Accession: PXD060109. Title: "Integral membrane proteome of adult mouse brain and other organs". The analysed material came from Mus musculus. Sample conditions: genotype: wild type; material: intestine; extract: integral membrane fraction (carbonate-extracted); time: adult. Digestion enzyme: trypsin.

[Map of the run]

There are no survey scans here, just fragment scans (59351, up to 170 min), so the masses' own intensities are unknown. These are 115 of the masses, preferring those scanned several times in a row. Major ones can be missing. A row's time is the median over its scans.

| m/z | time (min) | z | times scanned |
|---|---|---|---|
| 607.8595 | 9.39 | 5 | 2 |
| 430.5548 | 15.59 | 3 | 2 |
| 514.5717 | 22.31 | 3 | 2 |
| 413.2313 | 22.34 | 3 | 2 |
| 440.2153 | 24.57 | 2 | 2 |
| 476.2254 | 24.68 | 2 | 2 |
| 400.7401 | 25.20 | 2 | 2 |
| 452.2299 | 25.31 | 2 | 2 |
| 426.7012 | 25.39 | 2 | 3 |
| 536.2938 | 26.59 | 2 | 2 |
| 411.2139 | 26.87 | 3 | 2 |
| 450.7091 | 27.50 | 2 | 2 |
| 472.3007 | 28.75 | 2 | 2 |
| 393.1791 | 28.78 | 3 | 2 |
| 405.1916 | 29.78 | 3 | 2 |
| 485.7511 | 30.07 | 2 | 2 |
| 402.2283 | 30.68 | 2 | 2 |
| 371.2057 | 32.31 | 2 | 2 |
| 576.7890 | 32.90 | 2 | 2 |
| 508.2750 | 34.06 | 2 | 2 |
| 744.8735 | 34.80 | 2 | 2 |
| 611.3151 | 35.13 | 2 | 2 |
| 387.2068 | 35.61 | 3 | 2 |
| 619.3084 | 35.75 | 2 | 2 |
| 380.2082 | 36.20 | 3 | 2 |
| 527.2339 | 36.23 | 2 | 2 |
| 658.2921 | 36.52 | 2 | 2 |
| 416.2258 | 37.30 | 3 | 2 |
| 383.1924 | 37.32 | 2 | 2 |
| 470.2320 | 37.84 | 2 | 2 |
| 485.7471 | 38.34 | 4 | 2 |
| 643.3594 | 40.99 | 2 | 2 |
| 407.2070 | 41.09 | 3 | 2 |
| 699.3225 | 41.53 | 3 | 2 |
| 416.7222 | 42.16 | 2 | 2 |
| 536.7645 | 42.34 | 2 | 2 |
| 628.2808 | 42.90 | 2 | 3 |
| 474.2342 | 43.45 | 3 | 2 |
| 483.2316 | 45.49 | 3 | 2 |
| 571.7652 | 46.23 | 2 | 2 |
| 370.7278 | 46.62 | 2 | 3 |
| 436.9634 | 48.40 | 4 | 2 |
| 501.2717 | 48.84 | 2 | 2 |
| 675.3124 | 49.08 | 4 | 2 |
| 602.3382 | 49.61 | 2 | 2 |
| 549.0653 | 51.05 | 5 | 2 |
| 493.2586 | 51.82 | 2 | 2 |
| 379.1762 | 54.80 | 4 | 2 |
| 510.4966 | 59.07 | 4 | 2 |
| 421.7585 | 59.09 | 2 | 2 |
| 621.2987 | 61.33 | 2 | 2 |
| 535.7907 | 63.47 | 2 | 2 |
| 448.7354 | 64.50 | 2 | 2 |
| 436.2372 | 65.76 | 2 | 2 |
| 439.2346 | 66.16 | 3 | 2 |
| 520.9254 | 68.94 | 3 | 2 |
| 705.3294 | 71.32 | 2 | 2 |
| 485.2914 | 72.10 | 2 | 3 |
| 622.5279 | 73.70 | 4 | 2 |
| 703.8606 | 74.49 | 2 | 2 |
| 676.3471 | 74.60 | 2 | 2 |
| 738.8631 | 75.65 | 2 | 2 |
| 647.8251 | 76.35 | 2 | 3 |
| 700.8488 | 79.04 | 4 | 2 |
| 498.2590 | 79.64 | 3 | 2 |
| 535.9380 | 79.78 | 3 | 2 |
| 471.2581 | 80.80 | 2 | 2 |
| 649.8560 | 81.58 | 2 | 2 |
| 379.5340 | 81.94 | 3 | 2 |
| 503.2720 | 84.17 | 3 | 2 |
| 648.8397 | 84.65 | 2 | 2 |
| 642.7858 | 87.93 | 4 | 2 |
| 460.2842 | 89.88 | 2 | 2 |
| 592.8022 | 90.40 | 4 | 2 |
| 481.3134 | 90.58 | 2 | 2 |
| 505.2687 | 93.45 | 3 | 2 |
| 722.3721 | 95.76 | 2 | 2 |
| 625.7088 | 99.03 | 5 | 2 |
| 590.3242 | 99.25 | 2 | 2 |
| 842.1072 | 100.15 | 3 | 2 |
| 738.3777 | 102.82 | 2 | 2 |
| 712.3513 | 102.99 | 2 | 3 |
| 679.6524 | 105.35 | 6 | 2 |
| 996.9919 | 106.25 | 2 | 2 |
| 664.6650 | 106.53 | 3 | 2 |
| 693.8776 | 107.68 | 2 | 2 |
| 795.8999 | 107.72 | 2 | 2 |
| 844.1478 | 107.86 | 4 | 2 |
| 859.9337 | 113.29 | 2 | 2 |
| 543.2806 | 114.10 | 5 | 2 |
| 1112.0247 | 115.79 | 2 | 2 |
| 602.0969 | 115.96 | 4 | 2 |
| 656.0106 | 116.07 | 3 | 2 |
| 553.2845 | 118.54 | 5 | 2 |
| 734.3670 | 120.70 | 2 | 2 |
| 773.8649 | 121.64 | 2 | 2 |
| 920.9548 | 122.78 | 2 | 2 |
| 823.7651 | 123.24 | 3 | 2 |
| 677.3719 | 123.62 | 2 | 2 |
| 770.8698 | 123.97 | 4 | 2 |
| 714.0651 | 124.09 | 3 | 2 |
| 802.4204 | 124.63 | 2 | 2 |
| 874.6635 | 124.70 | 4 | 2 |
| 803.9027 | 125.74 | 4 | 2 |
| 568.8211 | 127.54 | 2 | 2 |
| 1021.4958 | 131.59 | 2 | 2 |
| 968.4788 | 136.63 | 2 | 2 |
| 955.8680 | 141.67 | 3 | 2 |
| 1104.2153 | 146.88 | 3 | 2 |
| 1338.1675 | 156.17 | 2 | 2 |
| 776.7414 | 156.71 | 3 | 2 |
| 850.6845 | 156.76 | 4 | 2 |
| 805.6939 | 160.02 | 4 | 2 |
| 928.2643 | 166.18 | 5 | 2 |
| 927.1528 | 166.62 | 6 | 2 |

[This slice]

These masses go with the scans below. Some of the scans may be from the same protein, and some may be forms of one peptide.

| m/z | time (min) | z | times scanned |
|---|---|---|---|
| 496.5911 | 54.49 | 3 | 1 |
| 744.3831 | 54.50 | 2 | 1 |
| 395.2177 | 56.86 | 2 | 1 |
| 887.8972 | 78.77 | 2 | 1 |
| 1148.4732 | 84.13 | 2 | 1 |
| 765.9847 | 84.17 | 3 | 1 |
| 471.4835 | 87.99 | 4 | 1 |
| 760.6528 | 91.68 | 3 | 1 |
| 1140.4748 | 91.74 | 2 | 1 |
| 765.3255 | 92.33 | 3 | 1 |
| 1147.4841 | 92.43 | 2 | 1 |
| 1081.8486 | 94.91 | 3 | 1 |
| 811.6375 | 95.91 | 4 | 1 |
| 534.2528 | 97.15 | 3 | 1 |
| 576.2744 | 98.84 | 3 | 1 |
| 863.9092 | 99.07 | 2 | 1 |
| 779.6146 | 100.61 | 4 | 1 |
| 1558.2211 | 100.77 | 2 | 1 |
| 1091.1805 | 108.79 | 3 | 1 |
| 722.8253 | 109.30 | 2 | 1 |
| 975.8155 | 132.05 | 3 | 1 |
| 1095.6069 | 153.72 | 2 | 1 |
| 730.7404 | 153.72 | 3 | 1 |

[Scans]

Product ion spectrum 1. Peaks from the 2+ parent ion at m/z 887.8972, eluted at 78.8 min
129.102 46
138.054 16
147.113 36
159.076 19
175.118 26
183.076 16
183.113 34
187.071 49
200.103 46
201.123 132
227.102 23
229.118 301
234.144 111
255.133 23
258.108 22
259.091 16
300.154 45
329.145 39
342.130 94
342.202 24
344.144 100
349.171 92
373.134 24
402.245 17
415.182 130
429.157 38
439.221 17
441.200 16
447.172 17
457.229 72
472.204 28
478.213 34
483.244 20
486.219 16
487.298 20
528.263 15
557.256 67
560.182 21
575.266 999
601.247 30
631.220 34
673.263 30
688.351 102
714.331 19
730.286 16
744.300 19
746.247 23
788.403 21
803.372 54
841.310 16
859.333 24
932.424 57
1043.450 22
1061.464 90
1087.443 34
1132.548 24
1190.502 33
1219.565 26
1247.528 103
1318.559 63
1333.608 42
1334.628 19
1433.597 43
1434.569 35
Candidate peptides:
  IDLDAGEEEDIPEDSK [99%]
Source protein: Sodium/glucose cotransporter 1 (Slc5a1, Q8C3K6)
Marked peaks:
129.102,y1-H2O
147.113,y1
159.076,int(DA-CO)
187.071,int(DA)
201.123,a2
227.102,int(PE)
229.118,b2
234.144,y2
258.108,int(AGE)
259.091,int(EE)
300.154,int(LDA)
342.130,int(PED)
342.202,b3
344.144,int(DLD)
349.171,y3
373.134,int(DAGE)
415.182,int(DLDA)
439.221,b4-H2O
457.229,b4
478.213,y4
528.263,b5
557.256,y5-H2O
575.266,y5
688.351,y6
714.331,b7
803.372,y7
932.424,y8
1043.450,y9-H2O
1061.464,y9
1087.443,b10
1190.502,y10
1247.528,y11
1318.559,y12
1433.597,y13

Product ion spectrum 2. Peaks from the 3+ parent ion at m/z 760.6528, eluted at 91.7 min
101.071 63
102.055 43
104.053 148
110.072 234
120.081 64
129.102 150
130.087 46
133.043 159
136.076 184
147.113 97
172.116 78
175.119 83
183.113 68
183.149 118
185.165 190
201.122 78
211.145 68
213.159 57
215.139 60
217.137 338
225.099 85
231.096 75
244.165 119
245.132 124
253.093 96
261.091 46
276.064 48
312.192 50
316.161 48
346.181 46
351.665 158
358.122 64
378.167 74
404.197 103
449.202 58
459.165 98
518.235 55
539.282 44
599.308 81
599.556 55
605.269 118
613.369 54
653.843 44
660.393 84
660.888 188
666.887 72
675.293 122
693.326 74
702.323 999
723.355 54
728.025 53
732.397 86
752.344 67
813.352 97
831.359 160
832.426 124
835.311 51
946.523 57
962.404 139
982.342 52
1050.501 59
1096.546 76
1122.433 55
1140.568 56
Candidate peptides:
  MITEFAYGTGSC(+57.02)MEPSNC(+57.02)PK [99%]
Source protein: Sodium/glucose cotransporter 1 (Slc5a1, Q8C3K6)
Marked peaks:
102.055,E immonium
104.053,M immonium
120.081,F immonium
129.102,y1-H2O
130.087,y1-NH3
133.043,C(cam) immonium
136.076,Y immonium
147.113,y1
215.139,int(IT)
217.137,a2
231.096,int(TE)
244.165,y2
245.132,b2
261.091,int(ME)
346.181,b3
351.665,y6²⁺
378.167,int(TEF)
404.197,y3
449.202,int(TEFA)
459.165,int(PSNC(+57.02))
518.235,y4
605.269,y5
693.326,b6
702.323,y6
813.352,y7-H2O
831.359,y7
962.404,y8
1122.433,y9

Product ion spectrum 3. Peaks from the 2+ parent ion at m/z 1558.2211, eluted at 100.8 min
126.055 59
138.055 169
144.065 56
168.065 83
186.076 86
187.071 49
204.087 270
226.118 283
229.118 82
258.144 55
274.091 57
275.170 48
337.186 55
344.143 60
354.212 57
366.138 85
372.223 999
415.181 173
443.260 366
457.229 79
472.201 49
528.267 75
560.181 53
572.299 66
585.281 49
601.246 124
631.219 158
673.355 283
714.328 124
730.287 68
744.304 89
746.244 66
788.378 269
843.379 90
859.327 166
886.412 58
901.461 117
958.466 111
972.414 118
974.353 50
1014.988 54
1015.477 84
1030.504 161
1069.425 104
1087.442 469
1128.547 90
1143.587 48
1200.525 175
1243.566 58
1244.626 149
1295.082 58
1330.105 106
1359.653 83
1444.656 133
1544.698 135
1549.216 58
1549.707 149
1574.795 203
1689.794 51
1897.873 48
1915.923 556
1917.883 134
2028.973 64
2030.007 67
Against scan 1, the neutral mass is about 1340.65 Da heavier. Shared peaks include that scan's b2, b4, b5, b7 and b10. Moved by the same mass: that scan's y2 to 1574.795 (y14 here), y3 to 1689.794 (y15 here), y5 to 1915.923 (y17 here), y6 to 2028.973 (y18 here).
Candidate peptides:
  IDLDAGEEEDIPEDSKDTIEIDTEAPQK [99%]
Source protein: Sodium/glucose cotransporter 1 (Slc5a1, Q8C3K6)
Marked peaks:
187.071,int(DA)
226.118,int(PQ)
229.118,b2
258.144,y2-NH3
275.170,y2
344.143,int(DLD)
354.212,y3-H2O
372.223,y3
415.181,int(DLDA)
443.260,y4
457.229,b4
528.267,b5
572.299,y5
585.281,b6
673.355,y6
714.328,b7
788.378,y7
843.379,b8
901.461,y8
958.466,y17²⁺
972.414,b9
1014.988,y18²⁺
1030.504,y9
1069.425,b10-H2O
1087.442,b10
1143.587,y10
1200.525,b11
1244.626,y11
1330.105,y24²⁺
1359.653,y12
1549.216,precursor-H2O²⁺
1549.707,precursor-NH3²⁺
1574.795,y14
1689.794,y15
1897.873,y17-H2O
1915.923,y17
2028.973,y18

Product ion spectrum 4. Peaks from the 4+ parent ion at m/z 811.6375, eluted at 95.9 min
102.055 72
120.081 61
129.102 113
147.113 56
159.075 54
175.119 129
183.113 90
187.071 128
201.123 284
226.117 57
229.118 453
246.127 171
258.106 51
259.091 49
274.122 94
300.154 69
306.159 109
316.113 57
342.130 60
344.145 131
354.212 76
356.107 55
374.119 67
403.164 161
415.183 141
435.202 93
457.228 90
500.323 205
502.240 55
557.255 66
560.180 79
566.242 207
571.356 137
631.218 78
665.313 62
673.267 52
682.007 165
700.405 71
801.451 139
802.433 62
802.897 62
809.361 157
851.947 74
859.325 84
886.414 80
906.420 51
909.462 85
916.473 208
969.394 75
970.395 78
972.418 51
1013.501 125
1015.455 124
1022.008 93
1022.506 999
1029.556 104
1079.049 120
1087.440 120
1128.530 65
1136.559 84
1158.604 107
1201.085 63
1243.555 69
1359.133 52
Against scan 3, this peptide measures about 128.09 Da heavier. The peaks in common include scan 3's b2, b4, b9 and b10. Moved by the same mass: that scan's y3 to 500.323 (y4 here), y4 to 571.356 (y5 here), y5 to 700.405 (y6 here), y6 to 801.451 (y7 here), y7 to 916.473 (y8 here).
Candidate peptides:
  IDLDAGEEEDIPEDSKDTIEIDTEAPQKK [99%]
Source protein: Sodium/glucose cotransporter 1 (Slc5a1, Q8C3K6)
Marked peaks:
102.055,E immonium
129.102,y1-H2O
147.113,y1
159.075,int(DA-CO)
187.071,int(DA)
201.123,a2
226.117,int(PQ)
229.118,b2
258.106,int(AGE)
259.091,int(EE)
300.154,int(LDA)
306.159,y8³⁺
316.113,int(GEE)
342.130,int(PED)
344.145,int(DLD)
354.212,int(PQK)
356.107,int(EED-H2O)
374.119,int(EED)
415.183,int(DLDA)
457.228,b4
500.323,y4
557.255,int(PEDSK)
571.356,y5
682.007,y18³⁺
700.405,y6
801.451,y7
851.947,y15²⁺
909.462,y16²⁺
916.473,y8
972.418,b9
1013.501,y18-H2O²⁺
1022.506,y18²⁺
1029.556,y9
1079.049,y19²⁺
1087.440,b10
1136.559,y20²⁺
1158.604,y10
1201.085,y21²⁺

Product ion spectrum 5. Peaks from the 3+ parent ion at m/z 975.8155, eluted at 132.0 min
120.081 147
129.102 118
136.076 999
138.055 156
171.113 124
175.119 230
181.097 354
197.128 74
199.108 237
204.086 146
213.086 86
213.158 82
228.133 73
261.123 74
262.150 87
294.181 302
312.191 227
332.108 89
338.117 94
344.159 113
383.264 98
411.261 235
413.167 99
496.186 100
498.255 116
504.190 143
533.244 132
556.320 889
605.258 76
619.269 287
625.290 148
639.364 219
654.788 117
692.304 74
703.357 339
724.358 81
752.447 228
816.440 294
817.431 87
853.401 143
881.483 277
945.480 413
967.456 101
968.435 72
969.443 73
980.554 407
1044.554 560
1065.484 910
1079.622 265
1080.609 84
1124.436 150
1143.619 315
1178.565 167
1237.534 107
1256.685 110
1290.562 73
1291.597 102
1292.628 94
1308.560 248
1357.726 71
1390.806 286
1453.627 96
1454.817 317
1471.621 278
Candidate peptides:
  YC(+57.02)GTPVGC(+71.04)TNIAYPTLVVELM(+15.99)PNGLR [65%]
Source protein: Sodium/glucose cotransporter 1 (Slc5a1, Q8C3K6), if the peptide is right
Marked peaks:
136.076,Y immonium
171.113,int(GL)
175.119,y1
181.097,int(TP-H2O)
197.128,int(PV)
199.108,int(TP)
213.158,int(LV)
228.133,int(NI)
261.123,int(YP)
294.181,int(PTL-H2O)
312.191,int(PTL)
411.261,int(PTLV)
556.320,y5
703.357,y6
816.440,y7
881.483,y8-CH4SO
945.480,y8
980.554,y9-CH4SO
1044.554,y9
1079.622,y10-CH4SO
1124.436,b10
1143.619,y10
1237.534,b11
1256.685,y11
1290.562,b12-H2O
1308.560,b12
1357.726,y12
1390.806,y13-CH4SO
1453.627,b13-H2O
1454.817,y13
1471.621,b13

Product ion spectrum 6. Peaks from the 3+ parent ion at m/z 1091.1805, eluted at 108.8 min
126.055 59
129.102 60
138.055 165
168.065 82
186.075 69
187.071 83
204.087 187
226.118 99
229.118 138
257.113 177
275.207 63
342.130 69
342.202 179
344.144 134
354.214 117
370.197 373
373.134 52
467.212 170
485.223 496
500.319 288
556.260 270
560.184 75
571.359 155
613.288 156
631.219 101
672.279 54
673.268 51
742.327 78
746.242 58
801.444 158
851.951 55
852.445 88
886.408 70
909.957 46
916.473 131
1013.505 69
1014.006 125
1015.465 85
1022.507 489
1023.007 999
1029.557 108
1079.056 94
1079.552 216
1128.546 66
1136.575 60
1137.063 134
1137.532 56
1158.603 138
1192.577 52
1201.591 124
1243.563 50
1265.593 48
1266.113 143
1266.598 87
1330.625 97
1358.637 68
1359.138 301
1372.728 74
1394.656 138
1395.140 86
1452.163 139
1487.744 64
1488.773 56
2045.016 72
Against scan 4, the neutral mass is about 28.00 Da heavier. The peaks in common include that scan's y7, y8, y9, y10, y15²⁺, y18²⁺, y19²⁺ and y20²⁺. Shifted by that mass: that scan's b2 to 257.113, b4 to 485.223.
Candidate peptides:
  (+27.99)-IDLDAGEEEDIPEDSKDTIEIDTEAPQKK [90%]
Source protein: Sodium/glucose cotransporter 1 (Slc5a1, Q8C3K6)
Marked peaks:
129.102,y1-H2O
187.071,int(DA)
226.118,int(PQ)
229.118,a2
257.113,b2
275.207,y2
342.130,int(PED)
342.202,a3
344.144,int(DLD)
354.214,int(PQK)
370.197,b3
373.134,int(DAGE)
467.212,b4-H2O
485.223,b4
500.319,y4
556.260,b5
571.359,y5
613.288,b6
672.279,int(PEDSKD)
742.327,b7
801.444,y7
851.951,y15²⁺
852.445,y15²⁺ iso1
916.473,y8
1013.505,y18-H2O²⁺
1014.006,y18-NH3²⁺
1022.507,y18²⁺
1023.007,y18²⁺ iso1
1029.557,y9
1079.056,y19²⁺
1079.552,y19²⁺ iso1
1136.575,y20²⁺
1158.603,y10
1192.577,y21-NH3²⁺
1265.593,y22²⁺
1358.637,y24²⁺
1372.728,y12
1487.744,y13

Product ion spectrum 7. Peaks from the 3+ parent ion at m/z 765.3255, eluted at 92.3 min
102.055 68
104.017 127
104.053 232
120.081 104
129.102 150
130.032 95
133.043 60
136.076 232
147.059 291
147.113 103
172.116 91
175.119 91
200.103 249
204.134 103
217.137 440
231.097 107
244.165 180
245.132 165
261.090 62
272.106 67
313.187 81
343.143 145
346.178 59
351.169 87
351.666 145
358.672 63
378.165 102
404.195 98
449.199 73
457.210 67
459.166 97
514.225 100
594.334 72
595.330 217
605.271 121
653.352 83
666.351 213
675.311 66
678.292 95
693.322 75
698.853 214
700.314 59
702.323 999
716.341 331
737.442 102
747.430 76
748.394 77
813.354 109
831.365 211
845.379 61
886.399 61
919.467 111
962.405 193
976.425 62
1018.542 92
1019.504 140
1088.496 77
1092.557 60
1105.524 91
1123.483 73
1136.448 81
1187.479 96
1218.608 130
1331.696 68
Candidate peptides:
  MITEFAYGTGSC(+57.02)ME(+14.02)PSNC(+57.02)PK [25%]
  MITE(+14.02)FAYGTGSC(+57.02)MEPSNC(+57.02)PK [5%]
The doubt is over which residue is modified.
Source protein: Sodium/glucose cotransporter 1 (Slc5a1, Q8C3K6), if the peptide is right
Marked peaks under the best match:
102.055,E immonium
104.053,M immonium
120.081,F immonium
129.102,y1-H2O
133.043,C(cam) immonium
136.076,Y immonium
147.113,y1
217.137,a2
244.165,y2
245.132,b2
346.178,b3
351.666,y6²⁺
378.165,int(TEF)
404.195,y3
457.210,b4-H2O
459.166,int(PSNC(+57.02))
605.271,y5
675.311,b6-H2O
693.322,b6
702.323,y6
845.379,y7
976.425,y8
1136.448,y9

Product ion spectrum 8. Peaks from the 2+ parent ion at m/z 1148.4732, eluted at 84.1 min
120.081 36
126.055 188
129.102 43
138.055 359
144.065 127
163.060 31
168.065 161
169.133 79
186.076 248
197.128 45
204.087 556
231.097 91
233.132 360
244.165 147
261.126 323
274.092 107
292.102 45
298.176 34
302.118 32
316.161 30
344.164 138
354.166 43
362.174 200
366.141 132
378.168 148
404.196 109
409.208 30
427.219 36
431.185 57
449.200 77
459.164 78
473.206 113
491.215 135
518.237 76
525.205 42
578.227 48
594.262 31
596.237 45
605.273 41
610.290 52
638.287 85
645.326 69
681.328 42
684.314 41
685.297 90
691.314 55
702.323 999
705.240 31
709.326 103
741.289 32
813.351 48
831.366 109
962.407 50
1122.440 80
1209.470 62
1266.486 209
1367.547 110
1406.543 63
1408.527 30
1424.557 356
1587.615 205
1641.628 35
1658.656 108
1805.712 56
Relative to scan 2, this peptide measures about 16.00 Da heavier. The peaks in common include scan 2's y2, y3, y4, y5, y6, y7, y8 and y9. Shifted by that mass: that scan's b2 to 261.126, b3 to 362.174, b6 to 709.326.
Candidate peptides:
  M(+15.99)ITEFAYGTGSC(+57.02)MEPSNC(+57.02)PK [99%]
Source protein: Sodium/glucose cotransporter 1 (Slc5a1, Q8C3K6)
Marked peaks:
120.081,F immonium
129.102,y1-H2O
197.128,b2-CH4SO
231.097,int(TE)
233.132,a2
244.165,y2
261.126,b2
298.176,b3-CH4SO
344.164,b3-H2O
362.174,b3
378.168,int(TEF)
404.196,y3
427.219,b4-CH4SO
449.200,int(TEFA)
459.164,int(PSNC(+57.02))
473.206,b4-H2O
491.215,b4
518.237,y4
596.237,y10-H2O²⁺
605.273,y5
610.290,a5
638.287,b5
645.326,b6-CH4SO
681.328,a6
684.314,y6-H2O
685.297,y6-NH3
691.314,b6-H2O
702.323,y6
709.326,b6
813.351,y7-H2O
831.366,y7
962.407,y8
1122.440,y9
1209.470,y10
1266.486,y11
1367.547,y12
1406.543,y13-H2O
1424.557,y13
1587.615,y14
1641.628,y15-NH3
1658.656,y15
1805.712,y16

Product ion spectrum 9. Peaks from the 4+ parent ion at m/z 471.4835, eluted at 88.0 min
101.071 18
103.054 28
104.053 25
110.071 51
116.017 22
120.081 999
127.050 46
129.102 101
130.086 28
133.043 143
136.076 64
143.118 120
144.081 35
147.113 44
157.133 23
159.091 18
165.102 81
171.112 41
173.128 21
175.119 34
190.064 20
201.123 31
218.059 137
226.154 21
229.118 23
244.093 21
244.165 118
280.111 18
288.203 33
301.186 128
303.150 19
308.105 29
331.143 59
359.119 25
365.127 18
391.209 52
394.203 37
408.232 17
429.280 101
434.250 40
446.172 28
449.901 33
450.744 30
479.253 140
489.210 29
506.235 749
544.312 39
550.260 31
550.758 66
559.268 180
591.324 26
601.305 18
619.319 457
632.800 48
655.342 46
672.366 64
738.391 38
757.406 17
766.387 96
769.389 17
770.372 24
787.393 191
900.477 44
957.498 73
Candidate peptides:
  RAYDLFC(+57.02)GLDQDKGPK [99%]
Source protein: Sodium/glucose cotransporter 1 (Slc5a1, Q8C3K6)
Marked peaks:
101.071,Q immonium
120.081,F immonium
129.102,y1-H2O
130.086,y1-NH3
133.043,C(cam) immonium
136.076,Y immonium
143.118,int(GL-CO)
147.113,y1
171.112,int(GL)
190.064,int(C(+57.02)G-CO)
201.123,int(DL-CO)
218.059,int(C(+57.02)G)
226.154,y2-H2O
229.118,int(DL)
244.093,int(DQ)
244.165,y2
280.111,int(FC(+57.02)-CO)
301.186,y3
308.105,int(FC(+57.02))
331.143,int(C(+57.02)GL)
359.119,int(DQD)
365.127,int(FC(+57.02)G)
391.209,b3
394.203,y7²⁺
429.280,y4
446.172,int(C(+57.02)GLD)
450.744,y8²⁺
479.253,y9²⁺
489.210,b4-NH3
506.235,b4
544.312,y5
550.260,y10-H2O²⁺
550.758,y10-NH3²⁺
559.268,y10²⁺
591.324,a5
601.305,b5-H2O
619.319,b5
632.800,y11²⁺
655.342,y6-NH3
672.366,y6
738.391,a6
766.387,b6
769.389,y7-H2O
770.372,y7-NH3
787.393,y7
900.477,y8
957.498,y9

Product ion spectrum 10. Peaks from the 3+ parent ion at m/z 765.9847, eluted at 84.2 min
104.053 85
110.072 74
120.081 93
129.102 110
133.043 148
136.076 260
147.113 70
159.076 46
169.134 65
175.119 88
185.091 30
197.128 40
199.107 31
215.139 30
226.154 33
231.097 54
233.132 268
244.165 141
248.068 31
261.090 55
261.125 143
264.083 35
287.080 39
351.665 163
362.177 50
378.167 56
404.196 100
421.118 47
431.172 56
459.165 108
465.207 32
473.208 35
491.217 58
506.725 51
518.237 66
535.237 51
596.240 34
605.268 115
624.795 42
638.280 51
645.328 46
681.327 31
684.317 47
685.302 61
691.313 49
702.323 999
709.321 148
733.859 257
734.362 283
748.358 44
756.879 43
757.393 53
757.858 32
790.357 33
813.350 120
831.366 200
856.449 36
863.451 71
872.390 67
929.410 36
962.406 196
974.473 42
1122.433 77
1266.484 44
Same neutral mass as scan 8, at another charge and at about the same time. The peaks in common include scan 8's y3, y4, y5, y6, y7, y8, y9 and y11.
Candidate peptides:
  M(+15.99)ITEFAYGTGSC(+57.02)MEPSNC(+57.02)PK [99%]
Source protein: Sodium/glucose cotransporter 1 (Slc5a1, Q8C3K6)
Marked peaks:
104.053,M immonium
120.081,F immonium
129.102,y1-H2O
133.043,C(cam) immonium
136.076,Y immonium
147.113,y1
159.076,int(GT)
185.091,int(PS)
197.128,b2-CH4SO
215.139,int(IT)
226.154,y2-H2O
231.097,int(TE)
233.132,a2
244.165,y2
248.068,int(SC(+57.02))
261.090,int(ME)
261.125,b2
351.665,y6²⁺
362.177,b3
378.167,int(TEF)
404.196,y3
421.118,int(C(+57.02)ME)
459.165,int(PSNC(+57.02))
473.208,b4-H2O
491.217,b4
518.237,y4
596.240,y10-H2O²⁺
605.268,y5
638.280,b5
645.328,b6-CH4SO
681.327,a6
684.317,y6-H2O
685.302,y6-NH3
691.313,b6-H2O
702.323,y6
709.321,b6
813.350,y7-H2O
831.366,y7
872.390,b7
929.410,b8
962.406,y8
1122.433,y9
1266.484,y11

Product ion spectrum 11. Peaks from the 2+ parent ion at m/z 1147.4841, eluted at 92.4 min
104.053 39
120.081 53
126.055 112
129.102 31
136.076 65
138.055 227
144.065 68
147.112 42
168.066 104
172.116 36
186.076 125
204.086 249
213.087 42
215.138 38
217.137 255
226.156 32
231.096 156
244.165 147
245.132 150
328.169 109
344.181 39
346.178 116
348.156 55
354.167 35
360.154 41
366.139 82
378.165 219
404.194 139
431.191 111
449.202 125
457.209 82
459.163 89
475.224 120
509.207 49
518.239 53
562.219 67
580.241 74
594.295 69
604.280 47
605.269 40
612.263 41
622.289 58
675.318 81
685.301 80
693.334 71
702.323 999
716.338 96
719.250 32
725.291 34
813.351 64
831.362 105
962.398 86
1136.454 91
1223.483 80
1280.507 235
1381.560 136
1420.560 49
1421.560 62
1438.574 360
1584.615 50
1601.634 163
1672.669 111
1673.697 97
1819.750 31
Against scan 2, the neutral mass is about 14.02 Da heavier. Recurring here: that scan's y1, y2, y3, y4, y5, y6, y7 and y8. Shifted by that mass: scan 2's y9 to 1136.454.
Candidate peptides:
  MITEFAYGTGSC(+71.04)MEPSNC(+57.02)PK [90%]
Source protein: Sodium/glucose cotransporter 1 (Slc5a1, Q8C3K6)
Marked peaks:
104.053,M immonium
120.081,F immonium
129.102,y1-H2O
136.076,Y immonium
147.112,y1
213.087,int(TE-H2O)
215.138,int(IT)
217.137,a2
226.156,y2-H2O
231.096,int(TE)
244.165,y2
245.132,b2
328.169,b3-H2O
344.181,int(ITE)
346.178,b3
348.156,int(EFA)
360.154,int(TEF-H2O)
378.165,int(TEF)
404.194,y3
449.202,int(TEFA)
457.209,b4-H2O
459.163,int(PSNC(+57.02))
475.224,b4
518.239,y4
594.295,a5
604.280,b5-H2O
605.269,y5
622.289,b5
675.318,b6-H2O
685.301,y6-NH3
693.334,b6
702.323,y6
813.351,y7-H2O
831.362,y7
962.398,y8
1136.454,y9
1223.483,y10
1280.507,y11
1381.560,y12
1420.560,y13-H2O
1421.560,y13-NH3
1438.574,y13
1584.615,y14-NH3
1601.634,y14
1672.669,y15
1819.750,y16

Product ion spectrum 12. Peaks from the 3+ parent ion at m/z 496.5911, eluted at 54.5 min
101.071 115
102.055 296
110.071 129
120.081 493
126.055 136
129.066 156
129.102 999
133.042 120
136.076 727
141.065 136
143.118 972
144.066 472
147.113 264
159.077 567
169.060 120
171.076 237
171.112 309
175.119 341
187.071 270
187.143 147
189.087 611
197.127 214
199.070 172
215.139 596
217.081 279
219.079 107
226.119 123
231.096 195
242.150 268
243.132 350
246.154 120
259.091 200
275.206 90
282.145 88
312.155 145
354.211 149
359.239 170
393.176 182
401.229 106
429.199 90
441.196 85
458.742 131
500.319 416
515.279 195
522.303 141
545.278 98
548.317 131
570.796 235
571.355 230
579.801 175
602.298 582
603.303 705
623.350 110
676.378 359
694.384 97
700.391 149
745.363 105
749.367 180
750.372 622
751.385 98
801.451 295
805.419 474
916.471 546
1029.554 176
Compared with scan 4, the neutral mass is about 1755.77 Da lighter. Recurring here: scan 4's y1, y4, y5, y6, y7, y8 and y9.
Candidate peptides:
  DTIEIDTEAPQKK [99%]
Source protein: Sodium/glucose cotransporter 1 (Slc5a1, Q8C3K6)
Marked peaks:
101.071,Q immonium
102.055,E immonium
129.102,y1-H2O
147.113,y1
189.087,a2
199.070,b2-H2O
217.081,b2
242.150,y4-NH3²⁺
275.206,y2
312.155,b3-H2O
354.211,int(PQK)
401.229,y7²⁺
441.196,b4-H2O
458.742,y8²⁺
500.319,y4
515.279,y9²⁺
570.796,y10-H2O²⁺
571.355,y5
579.801,y10²⁺
700.391,y6
801.451,y7
916.471,y8
1029.554,y9

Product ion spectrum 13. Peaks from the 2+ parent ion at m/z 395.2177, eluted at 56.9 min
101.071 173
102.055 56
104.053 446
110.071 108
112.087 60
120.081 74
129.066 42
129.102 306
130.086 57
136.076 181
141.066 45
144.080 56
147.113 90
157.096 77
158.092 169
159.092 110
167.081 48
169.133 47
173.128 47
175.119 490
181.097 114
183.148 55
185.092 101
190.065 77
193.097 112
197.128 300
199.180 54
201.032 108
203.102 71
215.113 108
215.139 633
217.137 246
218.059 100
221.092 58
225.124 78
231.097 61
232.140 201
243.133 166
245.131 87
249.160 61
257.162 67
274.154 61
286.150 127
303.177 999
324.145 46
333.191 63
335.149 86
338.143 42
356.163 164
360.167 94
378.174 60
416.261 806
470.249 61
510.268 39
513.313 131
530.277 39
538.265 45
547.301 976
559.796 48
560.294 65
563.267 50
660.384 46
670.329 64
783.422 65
Candidate peptides:
  ELMIAGR [99%]
Source protein: Sodium/glucose cotransporter 1 (Slc5a1, Q8C3K6) (or a close relative)
Marked peaks:
101.071,int(AG-CO)
102.055,a1
104.053,M immonium
112.087,R-NH3 immonium
129.066,int(AG)
158.092,y1-NH3
175.119,y1
215.113,y2-NH3
215.139,a2
217.137,int(LM-CO)
225.124,b2-H2O
232.140,y2
243.133,b2
245.131,int(LM)
274.154,y5²⁺
286.150,y3-NH3
303.177,y3
356.163,b3-H2O
416.261,y4
530.277,y5-NH3
547.301,y5
660.384,y6

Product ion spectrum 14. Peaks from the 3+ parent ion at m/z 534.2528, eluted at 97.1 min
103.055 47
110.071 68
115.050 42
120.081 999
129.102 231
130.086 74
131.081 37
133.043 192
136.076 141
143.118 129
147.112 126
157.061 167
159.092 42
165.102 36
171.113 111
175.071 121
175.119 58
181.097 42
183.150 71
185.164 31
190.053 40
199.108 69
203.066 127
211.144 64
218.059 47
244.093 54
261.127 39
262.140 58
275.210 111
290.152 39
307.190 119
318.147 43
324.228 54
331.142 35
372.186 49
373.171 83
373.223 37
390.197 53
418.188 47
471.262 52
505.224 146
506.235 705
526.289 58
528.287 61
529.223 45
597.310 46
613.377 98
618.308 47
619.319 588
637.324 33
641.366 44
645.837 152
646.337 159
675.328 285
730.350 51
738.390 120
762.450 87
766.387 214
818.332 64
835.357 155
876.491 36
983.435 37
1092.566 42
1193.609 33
Relative to scan 9, the neutral mass is about 282.17 Da lighter. Recurring here: scan 9's b4, b5, b6 and y1. Shifted by that mass: scan 9's y5 to 262.140 (y2 here), y6 to 390.197 (y3 here), y7 to 505.224 (y4 here), y8 to 618.308 (y5 here), y9 to 675.328 (y6 here).
Candidate peptides:
  RAYDLFC(+57.02)GLDQDK [99%]
Source protein: Sodium/glucose cotransporter 1 (Slc5a1, Q8C3K6)
Marked peaks:
120.081,F immonium
129.102,y1-H2O
130.086,y1-NH3
133.043,C(cam) immonium
136.076,Y immonium
143.118,int(GL-CO)
147.112,y1
171.113,int(GL)
218.059,int(C(+57.02)G)
244.093,int(DQ)
262.140,y2
331.142,int(C(+57.02)GL)
372.186,y3-H2O
373.171,y3-NH3
390.197,y3
418.188,y7²⁺
505.224,y4
506.235,b4
618.308,y5
619.319,b5
675.328,y6
738.390,a6
766.387,b6
818.332,y7-NH3
835.357,y7
983.435,b8

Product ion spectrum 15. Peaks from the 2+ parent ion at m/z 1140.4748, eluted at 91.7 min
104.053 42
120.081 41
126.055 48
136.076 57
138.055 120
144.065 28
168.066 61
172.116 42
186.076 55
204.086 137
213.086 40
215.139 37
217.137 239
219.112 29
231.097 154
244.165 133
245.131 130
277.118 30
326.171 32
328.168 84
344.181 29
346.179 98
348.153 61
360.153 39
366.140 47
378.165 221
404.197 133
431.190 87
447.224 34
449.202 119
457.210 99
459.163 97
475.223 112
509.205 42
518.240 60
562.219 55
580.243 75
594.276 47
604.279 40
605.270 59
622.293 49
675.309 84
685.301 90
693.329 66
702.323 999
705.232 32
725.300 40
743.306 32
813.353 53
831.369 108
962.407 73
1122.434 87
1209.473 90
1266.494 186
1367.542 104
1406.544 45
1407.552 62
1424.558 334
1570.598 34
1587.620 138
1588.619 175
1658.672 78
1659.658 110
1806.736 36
The same neutral mass as scan 2, at another charge and at about the same time. The peaks in common include scan 2's y2, y3, y4, y5, y6, y7, y8 and y9.
Candidate peptides:
  MITEFAYGTGSC(+57.02)MEPSNC(+57.02)PK [99%]
Source protein: Sodium/glucose cotransporter 1 (Slc5a1, Q8C3K6)
Marked peaks:
104.053,M immonium
120.081,F immonium
136.076,Y immonium
213.086,int(TE-H2O)
215.139,int(IT)
217.137,a2
219.112,int(FA)
231.097,int(TE)
244.165,y2
245.131,b2
277.118,int(EF)
326.171,int(ITE-H2O)
328.168,b3-H2O
344.181,int(ITE)
346.179,b3
348.153,int(EFA)
360.153,int(TEF-H2O)
378.165,int(TEF)
404.197,y3
447.224,a4
449.202,int(TEFA)
457.210,b4-H2O
459.163,int(PSNC(+57.02))
475.223,b4
518.240,y4
604.279,b5-H2O
605.270,y5
622.293,b5
675.309,b6-H2O
685.301,y6-NH3
693.329,b6
702.323,y6
813.353,y7-H2O
831.369,y7
962.407,y8
1122.434,y9
1209.473,y10
1266.494,y11
1367.542,y12
1406.544,y13-H2O
1407.552,y13-NH3
1424.558,y13
1570.598,y14-NH3
1587.620,y14
1588.619,y14 iso1
1658.672,y15

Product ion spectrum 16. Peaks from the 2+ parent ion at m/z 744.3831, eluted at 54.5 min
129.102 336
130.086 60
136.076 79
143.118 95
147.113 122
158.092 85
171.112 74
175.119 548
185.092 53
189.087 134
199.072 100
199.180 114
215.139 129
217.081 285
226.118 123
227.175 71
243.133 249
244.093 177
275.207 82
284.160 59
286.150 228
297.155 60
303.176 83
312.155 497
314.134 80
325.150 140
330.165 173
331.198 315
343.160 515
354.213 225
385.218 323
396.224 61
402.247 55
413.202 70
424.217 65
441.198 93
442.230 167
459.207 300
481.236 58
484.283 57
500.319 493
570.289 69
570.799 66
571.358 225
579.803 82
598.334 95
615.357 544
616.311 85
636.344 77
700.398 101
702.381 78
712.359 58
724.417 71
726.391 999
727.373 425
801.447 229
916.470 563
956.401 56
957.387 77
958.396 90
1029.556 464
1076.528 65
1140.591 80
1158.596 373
The same neutral mass as scan 12, in a different charge state and at about the same time. The peaks in common include scan 12's y2, y4, y5, y6, y7, y8, y9 and y10²⁺.
Candidate peptides:
  DTIEIDTEAPQKK [99%]
Source protein: Sodium/glucose cotransporter 1 (Slc5a1, Q8C3K6)
Marked peaks:
129.102,y1-H2O
130.086,y1-NH3
147.113,y1
189.087,a2
199.072,b2-H2O
217.081,b2
275.207,y2
297.155,int(APQ)
312.155,b3-H2O
330.165,b3
354.213,int(PQK)
441.198,b4-H2O
459.207,b4
500.319,y4
570.799,y10-H2O²⁺
571.358,y5
579.803,y10²⁺
636.344,y11²⁺
700.398,y6
801.447,y7
916.470,y8
1029.556,y9
1140.591,y10-H2O
1158.596,y10

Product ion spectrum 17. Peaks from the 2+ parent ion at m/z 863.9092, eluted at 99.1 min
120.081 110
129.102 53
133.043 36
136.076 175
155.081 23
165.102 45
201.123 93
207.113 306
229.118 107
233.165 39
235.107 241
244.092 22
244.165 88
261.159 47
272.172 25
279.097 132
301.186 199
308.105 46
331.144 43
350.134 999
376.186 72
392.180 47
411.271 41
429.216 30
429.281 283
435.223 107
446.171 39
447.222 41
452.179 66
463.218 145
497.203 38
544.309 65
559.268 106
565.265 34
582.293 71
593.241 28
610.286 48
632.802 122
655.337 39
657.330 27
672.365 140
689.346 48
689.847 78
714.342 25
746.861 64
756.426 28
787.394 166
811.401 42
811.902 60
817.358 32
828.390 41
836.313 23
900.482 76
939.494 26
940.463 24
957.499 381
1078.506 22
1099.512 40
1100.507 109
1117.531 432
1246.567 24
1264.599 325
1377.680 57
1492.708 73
Relative to scan 9, the neutral mass is about 156.10 Da lighter. Recurring here: that scan's y4, y5, y6, y7, y8, y9, y10²⁺ and y11²⁺. Moved by the same mass: that scan's b3 to 235.107 (b2 here), b4 to 350.134 (b3 here), b5 to 463.218 (b4 here), b6 to 610.286 (b5 here).
Candidate peptides:
  AYDLFC(+57.02)GLDQDKGPK [99%]
Source protein: Sodium/glucose cotransporter 1 (Slc5a1, Q8C3K6)
Marked peaks:
120.081,F immonium
129.102,y1-H2O
133.043,C(cam) immonium
136.076,Y immonium
155.081,int(GP)
201.123,int(DL-CO)
207.113,a2
229.118,int(DL)
233.165,int(LF-CO)
235.107,b2
244.092,int(DQ)
244.165,y2
261.159,int(LF)
279.097,int(YD)
301.186,y3
308.105,int(FC(+57.02))
331.144,int(C(+57.02)GL)
350.134,b3
376.186,int(DLF)
392.180,int(YDL)
411.271,y4-H2O
429.281,y4
435.223,a4
446.171,int(C(+57.02)GLD)
463.218,b4
544.309,y5
559.268,y10²⁺
582.293,a5
610.286,b5
632.802,y11²⁺
655.337,y6-NH3
672.365,y6
689.346,y12²⁺
689.847,y12²⁺ iso1
746.861,y13²⁺
787.394,y7
828.390,y14²⁺
900.482,y8
939.494,y9-H2O
957.499,y9
1099.512,y10-H2O
1100.507,y10-NH3
1117.531,y10
1264.599,y11
1377.680,y12
1492.708,y13

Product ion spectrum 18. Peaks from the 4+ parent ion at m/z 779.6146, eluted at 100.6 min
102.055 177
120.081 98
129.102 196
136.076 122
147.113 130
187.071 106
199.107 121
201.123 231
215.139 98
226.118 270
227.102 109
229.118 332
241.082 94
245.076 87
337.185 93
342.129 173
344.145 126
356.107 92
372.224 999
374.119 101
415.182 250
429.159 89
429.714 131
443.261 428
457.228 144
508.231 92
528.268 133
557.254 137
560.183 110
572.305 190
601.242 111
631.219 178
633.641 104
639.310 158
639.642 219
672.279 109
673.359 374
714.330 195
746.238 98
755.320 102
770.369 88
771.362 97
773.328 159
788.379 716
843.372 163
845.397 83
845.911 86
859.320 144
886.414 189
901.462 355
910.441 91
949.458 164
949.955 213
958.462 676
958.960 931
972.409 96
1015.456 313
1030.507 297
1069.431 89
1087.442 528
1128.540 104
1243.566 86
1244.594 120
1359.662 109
The same neutral mass as scan 3, at another charge and at about the same time. Recurring here: scan 3's y3, y4, y5, y7, y8, y9, y12 and y17²⁺.
Candidate peptides:
  IDLDAGEEEDIPEDSKDTIEIDTEAPQK [98%]
Source protein: Sodium/glucose cotransporter 1 (Slc5a1, Q8C3K6)
Marked peaks:
102.055,E immonium
129.102,y1-H2O
147.113,y1
187.071,int(DA)
199.107,int(PE-CO)
201.123,a2
215.139,int(TI)
226.118,int(PQ)
227.102,int(PE)
229.118,b2
245.076,int(ED)
342.129,int(PED)
344.145,int(DLD)
356.107,int(EED-H2O)
372.224,y3
374.119,int(EED)
415.182,int(DLDA)
429.159,int(PEDS)
443.261,y4
457.228,b4
528.268,b5
557.254,int(PEDSK)
572.305,y5
639.310,y17³⁺
639.642,y17³⁺ iso1
672.279,int(PEDSKD)
714.330,b7
770.369,y7-H2O
788.379,y7
843.372,b8
901.462,y8
949.458,y17-H2O²⁺
949.955,y17-NH3²⁺
958.462,y17²⁺
958.960,y17²⁺ iso1
972.409,b9
1030.507,y9
1069.431,b10-H2O
1087.442,b10
1359.662,y12

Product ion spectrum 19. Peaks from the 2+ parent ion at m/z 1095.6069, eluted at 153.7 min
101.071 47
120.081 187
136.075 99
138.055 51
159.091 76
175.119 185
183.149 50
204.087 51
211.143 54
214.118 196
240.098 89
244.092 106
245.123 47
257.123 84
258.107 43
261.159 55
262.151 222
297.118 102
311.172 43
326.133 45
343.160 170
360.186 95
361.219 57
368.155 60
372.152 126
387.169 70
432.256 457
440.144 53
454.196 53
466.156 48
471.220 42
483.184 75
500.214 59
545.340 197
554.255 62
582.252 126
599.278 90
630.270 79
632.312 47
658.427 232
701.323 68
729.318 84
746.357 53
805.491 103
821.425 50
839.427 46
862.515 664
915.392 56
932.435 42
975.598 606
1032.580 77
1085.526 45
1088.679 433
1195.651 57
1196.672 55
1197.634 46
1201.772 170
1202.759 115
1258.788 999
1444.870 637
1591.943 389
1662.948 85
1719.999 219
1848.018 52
Candidate peptides:
  VNEQGAFWGLILGFLIGISR [99%]
Source protein: Sodium/glucose cotransporter 1 (Slc5a1, Q8C3K6)
Marked peaks:
101.071,Q immonium
120.081,F immonium
159.091,W immonium
175.119,y1
214.118,b2
240.098,int(EQ-H2O)
244.092,int(NE)
245.123,y2-NH3
257.123,int(QGA)
258.107,int(EQ)
261.159,int(FL)
262.151,y2
326.133,b3-NH3
343.160,b3
372.152,int(NEQ)
432.256,y4
454.196,b4-NH3
471.220,b4
545.340,y5
582.252,b6-NH3
599.278,b6
658.427,y6
729.318,b7-NH3
805.491,y7
862.515,y8
915.392,b8-NH3
932.435,b8
975.598,y9
1088.679,y10
1201.772,y11
1258.788,y12
1444.870,y13
1591.943,y14
1719.999,y16

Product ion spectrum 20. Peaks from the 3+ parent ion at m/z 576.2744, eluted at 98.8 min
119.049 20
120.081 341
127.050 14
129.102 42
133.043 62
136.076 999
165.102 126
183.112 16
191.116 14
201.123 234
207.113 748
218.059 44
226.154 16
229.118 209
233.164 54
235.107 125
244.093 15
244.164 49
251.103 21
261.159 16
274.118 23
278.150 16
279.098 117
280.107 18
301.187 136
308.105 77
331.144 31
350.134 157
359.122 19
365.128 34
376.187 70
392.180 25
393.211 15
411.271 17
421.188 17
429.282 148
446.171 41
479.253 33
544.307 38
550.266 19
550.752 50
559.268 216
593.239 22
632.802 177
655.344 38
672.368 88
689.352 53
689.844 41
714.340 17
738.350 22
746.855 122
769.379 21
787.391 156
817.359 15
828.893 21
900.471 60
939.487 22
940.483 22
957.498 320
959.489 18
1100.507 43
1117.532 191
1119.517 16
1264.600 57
Same neutral mass as scan 17, at another charge and at about the same time. The peaks in common include that scan's y8, y9, y10, y10²⁺, y11, y11²⁺, y12²⁺ and y13²⁺.
Candidate peptides:
  AYDLFC(+57.02)GLDQDKGPK [99%]
Source protein: Sodium/glucose cotransporter 1 (Slc5a1, Q8C3K6)
Marked peaks:
120.081,F immonium
129.102,y1-H2O
133.043,C(cam) immonium
136.076,Y immonium
201.123,int(DL-CO)
207.113,a2
218.059,int(C(+57.02)G)
226.154,y2-H2O
229.118,int(DL)
233.164,int(LF-CO)
235.107,b2
244.093,int(DQ)
244.164,y2
251.103,int(YD-CO)
261.159,int(LF)
279.098,int(YD)
301.187,y3
308.105,int(FC(+57.02))
331.144,int(C(+57.02)GL)
350.134,b3
359.122,int(DQD)
365.128,int(FC(+57.02)G)
376.187,int(DLF)
392.180,int(YDL)
411.271,y4-H2O
421.188,int(LFC(+57.02))
429.282,y4
446.171,int(C(+57.02)GLD)
479.253,y9²⁺
544.307,y5
550.266,y10-H2O²⁺
550.752,y10-NH3²⁺
559.268,y10²⁺
632.802,y11²⁺
655.344,y6-NH3
672.368,y6
689.352,y12²⁺
738.350,y13-NH3²⁺
746.855,y13²⁺
769.379,y7-H2O
787.391,y7
900.471,y8
939.487,y9-H2O
940.483,y9-NH3
957.498,y9
1100.507,y10-NH3
1117.532,y10
1264.600,y11

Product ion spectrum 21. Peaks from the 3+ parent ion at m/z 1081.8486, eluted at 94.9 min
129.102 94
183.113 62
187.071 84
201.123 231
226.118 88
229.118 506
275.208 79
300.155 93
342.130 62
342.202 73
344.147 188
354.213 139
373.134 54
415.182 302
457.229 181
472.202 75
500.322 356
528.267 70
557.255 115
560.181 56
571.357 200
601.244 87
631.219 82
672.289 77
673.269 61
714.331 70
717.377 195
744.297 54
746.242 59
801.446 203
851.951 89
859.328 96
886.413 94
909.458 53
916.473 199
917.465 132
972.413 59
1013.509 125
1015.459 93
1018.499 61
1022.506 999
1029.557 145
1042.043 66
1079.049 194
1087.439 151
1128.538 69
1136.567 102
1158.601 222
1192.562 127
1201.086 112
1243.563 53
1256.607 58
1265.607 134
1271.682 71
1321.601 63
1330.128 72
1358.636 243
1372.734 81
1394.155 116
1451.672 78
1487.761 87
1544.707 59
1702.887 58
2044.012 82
Same neutral mass as scan 4, at another charge. The peaks in common include that scan's y9, y10, y15²⁺, y16²⁺, y18²⁺, y19²⁺, y20²⁺ and y21²⁺.
Candidate peptides:
  IDLDAGEEEDIPEDSKDTIEIDTEAPQKK [99%]
Source protein: Sodium/glucose cotransporter 1 (Slc5a1, Q8C3K6)
Marked peaks:
129.102,y1-H2O
187.071,int(DA)
201.123,a2
226.118,int(PQ)
229.118,b2
275.208,y2
300.155,int(LDA)
342.130,int(PED)
342.202,b3
344.147,int(DLD)
354.213,int(PQK)
373.134,int(DAGE)
415.182,int(DLDA)
457.229,b4
500.322,y4
528.267,b5
557.255,int(PEDSK)
571.357,y5
714.331,b7
801.446,y7
851.951,y15²⁺
909.458,y16²⁺
916.473,y8
972.413,b9
1013.509,y18-H2O²⁺
1022.506,y18²⁺
1029.557,y9
1079.049,y19²⁺
1087.439,b10
1136.567,y20²⁺
1158.601,y10
1192.562,y21-NH3²⁺
1201.086,y21²⁺
1256.607,y22-H2O²⁺
1265.607,y22²⁺
1271.682,y11
1330.128,y23²⁺
1358.636,y24²⁺
1372.734,y12
1394.155,y25²⁺
1451.672,y26²⁺
1487.761,y13
1702.887,y15
2044.012,y18

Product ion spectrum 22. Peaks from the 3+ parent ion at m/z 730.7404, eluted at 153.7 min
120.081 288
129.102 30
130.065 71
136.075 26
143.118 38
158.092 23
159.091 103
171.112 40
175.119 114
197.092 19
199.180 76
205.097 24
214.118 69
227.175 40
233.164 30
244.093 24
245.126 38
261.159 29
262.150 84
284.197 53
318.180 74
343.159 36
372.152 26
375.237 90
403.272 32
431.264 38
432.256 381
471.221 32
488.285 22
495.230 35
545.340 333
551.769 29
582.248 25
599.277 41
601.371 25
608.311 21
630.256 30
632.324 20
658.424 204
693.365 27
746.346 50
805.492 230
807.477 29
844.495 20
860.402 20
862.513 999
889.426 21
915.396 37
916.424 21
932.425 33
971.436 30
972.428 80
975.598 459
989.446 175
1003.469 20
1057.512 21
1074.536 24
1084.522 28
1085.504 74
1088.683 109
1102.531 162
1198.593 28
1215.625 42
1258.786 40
Same neutral mass as scan 19, at another charge and at about the same time. The peaks in common include scan 19's y4, y5, y6, y7, y8, y9, y10 and y12.
Candidate peptides:
  VNEQGAFWGLILGFLIGISR [99%]
Source protein: Sodium/glucose cotransporter 1 (Slc5a1, Q8C3K6)
Marked peaks:
120.081,F immonium
143.118,int(GL-CO)
158.092,y1-NH3
159.091,W immonium
171.112,int(GL)
175.119,y1
197.092,b2-NH3
199.180,int(LI-CO)
205.097,int(GF)
214.118,b2
227.175,int(LI)
233.164,int(FL-CO)
244.093,int(NE)
245.126,y2-NH3
261.159,int(FL)
262.150,y2
284.197,int(GLI)
318.180,int(LGF)
343.159,b3
372.152,int(NEQ)
375.237,y3
431.264,int(ILGF)
432.256,y4
471.221,b4
545.340,y5
582.248,b6-NH3
599.277,b6
658.424,y6
746.346,b7
805.492,y7
862.513,y8
915.396,b8-NH3
932.425,b8
971.436,b9-H2O
972.428,b9-NH3
975.598,y9
989.446,b9
1074.536,a10
1084.522,b10-H2O
1085.504,b10-NH3
1088.683,y10
1102.531,b10
1198.593,b11-NH3
1215.625,b11
1258.786,y12

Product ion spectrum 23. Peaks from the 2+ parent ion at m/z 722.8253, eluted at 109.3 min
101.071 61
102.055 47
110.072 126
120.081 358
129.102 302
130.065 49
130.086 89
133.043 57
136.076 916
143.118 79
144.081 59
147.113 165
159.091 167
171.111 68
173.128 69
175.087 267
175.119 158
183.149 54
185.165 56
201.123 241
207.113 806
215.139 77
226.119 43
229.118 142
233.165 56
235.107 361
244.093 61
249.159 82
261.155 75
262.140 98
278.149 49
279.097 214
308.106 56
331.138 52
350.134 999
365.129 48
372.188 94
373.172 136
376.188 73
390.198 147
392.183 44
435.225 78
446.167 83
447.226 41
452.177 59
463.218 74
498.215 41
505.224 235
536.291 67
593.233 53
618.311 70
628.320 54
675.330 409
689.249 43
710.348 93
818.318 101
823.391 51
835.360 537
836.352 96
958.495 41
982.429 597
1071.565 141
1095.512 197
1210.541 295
Relative to scan 14, the neutral mass is about 156.10 Da lighter. Recurring here: scan 14's y1, y2, y3, y4, y5, y6 and y7. Moved by the same mass: scan 14's b4 to 350.134 (b3 here), b5 to 463.218 (b4 here).
Candidate peptides:
  AYDLFC(+57.02)GLDQDK [99%]
Source protein: Sodium/glucose cotransporter 1 (Slc5a1, Q8C3K6)
Marked peaks:
101.071,Q immonium
120.081,F immonium
129.102,y1-H2O
130.086,y1-NH3
133.043,C(cam) immonium
136.076,Y immonium
143.118,int(GL-CO)
147.113,y1
171.111,int(GL)
201.123,int(DL-CO)
207.113,a2
229.118,int(DL)
235.107,b2
244.093,int(DQ)
262.140,y2
279.097,int(YD)
308.106,int(FC(+57.02))
350.134,b3
365.129,int(FC(+57.02)G)
372.188,y3-H2O
373.172,y3-NH3
376.188,int(DLF)
390.198,y3
392.183,int(YDL)
435.225,a4
446.167,int(C(+57.02)GLD)
463.218,b4
505.224,y4
618.311,y5
675.330,y6
835.360,y7
982.429,y8
1095.512,y9
1210.541,y10

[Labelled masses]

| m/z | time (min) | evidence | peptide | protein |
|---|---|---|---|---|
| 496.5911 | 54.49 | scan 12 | DTIEIDTEAPQKK | Slc5a1 |
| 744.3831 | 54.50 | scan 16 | DTIEIDTEAPQKK | Slc5a1 |
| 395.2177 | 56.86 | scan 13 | ELMIAGR | Slc5a1 (or a close relative) |
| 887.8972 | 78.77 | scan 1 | IDLDAGEEEDIPEDSK | Slc5a1 |
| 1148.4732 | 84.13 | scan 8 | M(+15.99)ITEFAYGTGSC(+57.02)MEPSNC(+57.02)PK | Slc5a1 |
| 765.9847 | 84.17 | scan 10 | M(+15.99)ITEFAYGTGSC(+57.02)MEPSNC(+57.02)PK | Slc5a1 |
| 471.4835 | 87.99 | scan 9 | RAYDLFC(+57.02)GLDQDKGPK | Slc5a1 |
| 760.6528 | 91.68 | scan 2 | MITEFAYGTGSC(+57.02)MEPSNC(+57.02)PK | Slc5a1 |
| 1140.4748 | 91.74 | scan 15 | MITEFAYGTGSC(+57.02)MEPSNC(+57.02)PK | Slc5a1 |
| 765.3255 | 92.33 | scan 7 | MITEFAYGTGSC(+57.02)ME(+14.02)PSNC(+57.02)PK (only a guess) | Slc5a1, if the peptide is right |
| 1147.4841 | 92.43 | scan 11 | MITEFAYGTGSC(+71.04)MEPSNC(+57.02)PK | Slc5a1 |
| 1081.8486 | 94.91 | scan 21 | IDLDAGEEEDIPEDSKDTIEIDTEAPQKK | Slc5a1 |
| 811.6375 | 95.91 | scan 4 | IDLDAGEEEDIPEDSKDTIEIDTEAPQKK | Slc5a1 |
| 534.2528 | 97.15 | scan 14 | RAYDLFC(+57.02)GLDQDK | Slc5a1 |
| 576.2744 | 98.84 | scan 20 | AYDLFC(+57.02)GLDQDKGPK | Slc5a1 |
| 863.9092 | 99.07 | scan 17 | AYDLFC(+57.02)GLDQDKGPK | Slc5a1 |
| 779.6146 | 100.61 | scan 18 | IDLDAGEEEDIPEDSKDTIEIDTEAPQK | Slc5a1 |
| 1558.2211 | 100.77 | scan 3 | IDLDAGEEEDIPEDSKDTIEIDTEAPQK | Slc5a1 |
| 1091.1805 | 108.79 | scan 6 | (+27.99)-IDLDAGEEEDIPEDSKDTIEIDTEAPQKK | Slc5a1 |
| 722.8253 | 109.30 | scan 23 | AYDLFC(+57.02)GLDQDK | Slc5a1 |
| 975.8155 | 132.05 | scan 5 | YC(+57.02)GTPVGC(+71.04)TNIAYPTLVVELM(+15.99)PNGLR (uncertain) | Slc5a1, if the peptide is right |
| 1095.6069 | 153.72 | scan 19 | VNEQGAFWGLILGFLIGISR | Slc5a1 |
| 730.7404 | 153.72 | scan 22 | VNEQGAFWGLILGFLIGISR | Slc5a1 |

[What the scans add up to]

- Scans 1, 2, 3, 4, 6, 8, 9, 10, 11, 12, 13, 14, 15, 16, 17, 18, 19, 20, 21, 22 and 23: 11 peptides of Sodium/glucose cotransporter 1 (Slc5a1, Q8C3K6). These scans cover residues 421-427, 480-519, 571-599 and 605-620 of its 665 residues. 1 of the peptides could also come from a close relative. Scans 5 and 7 may belong here too.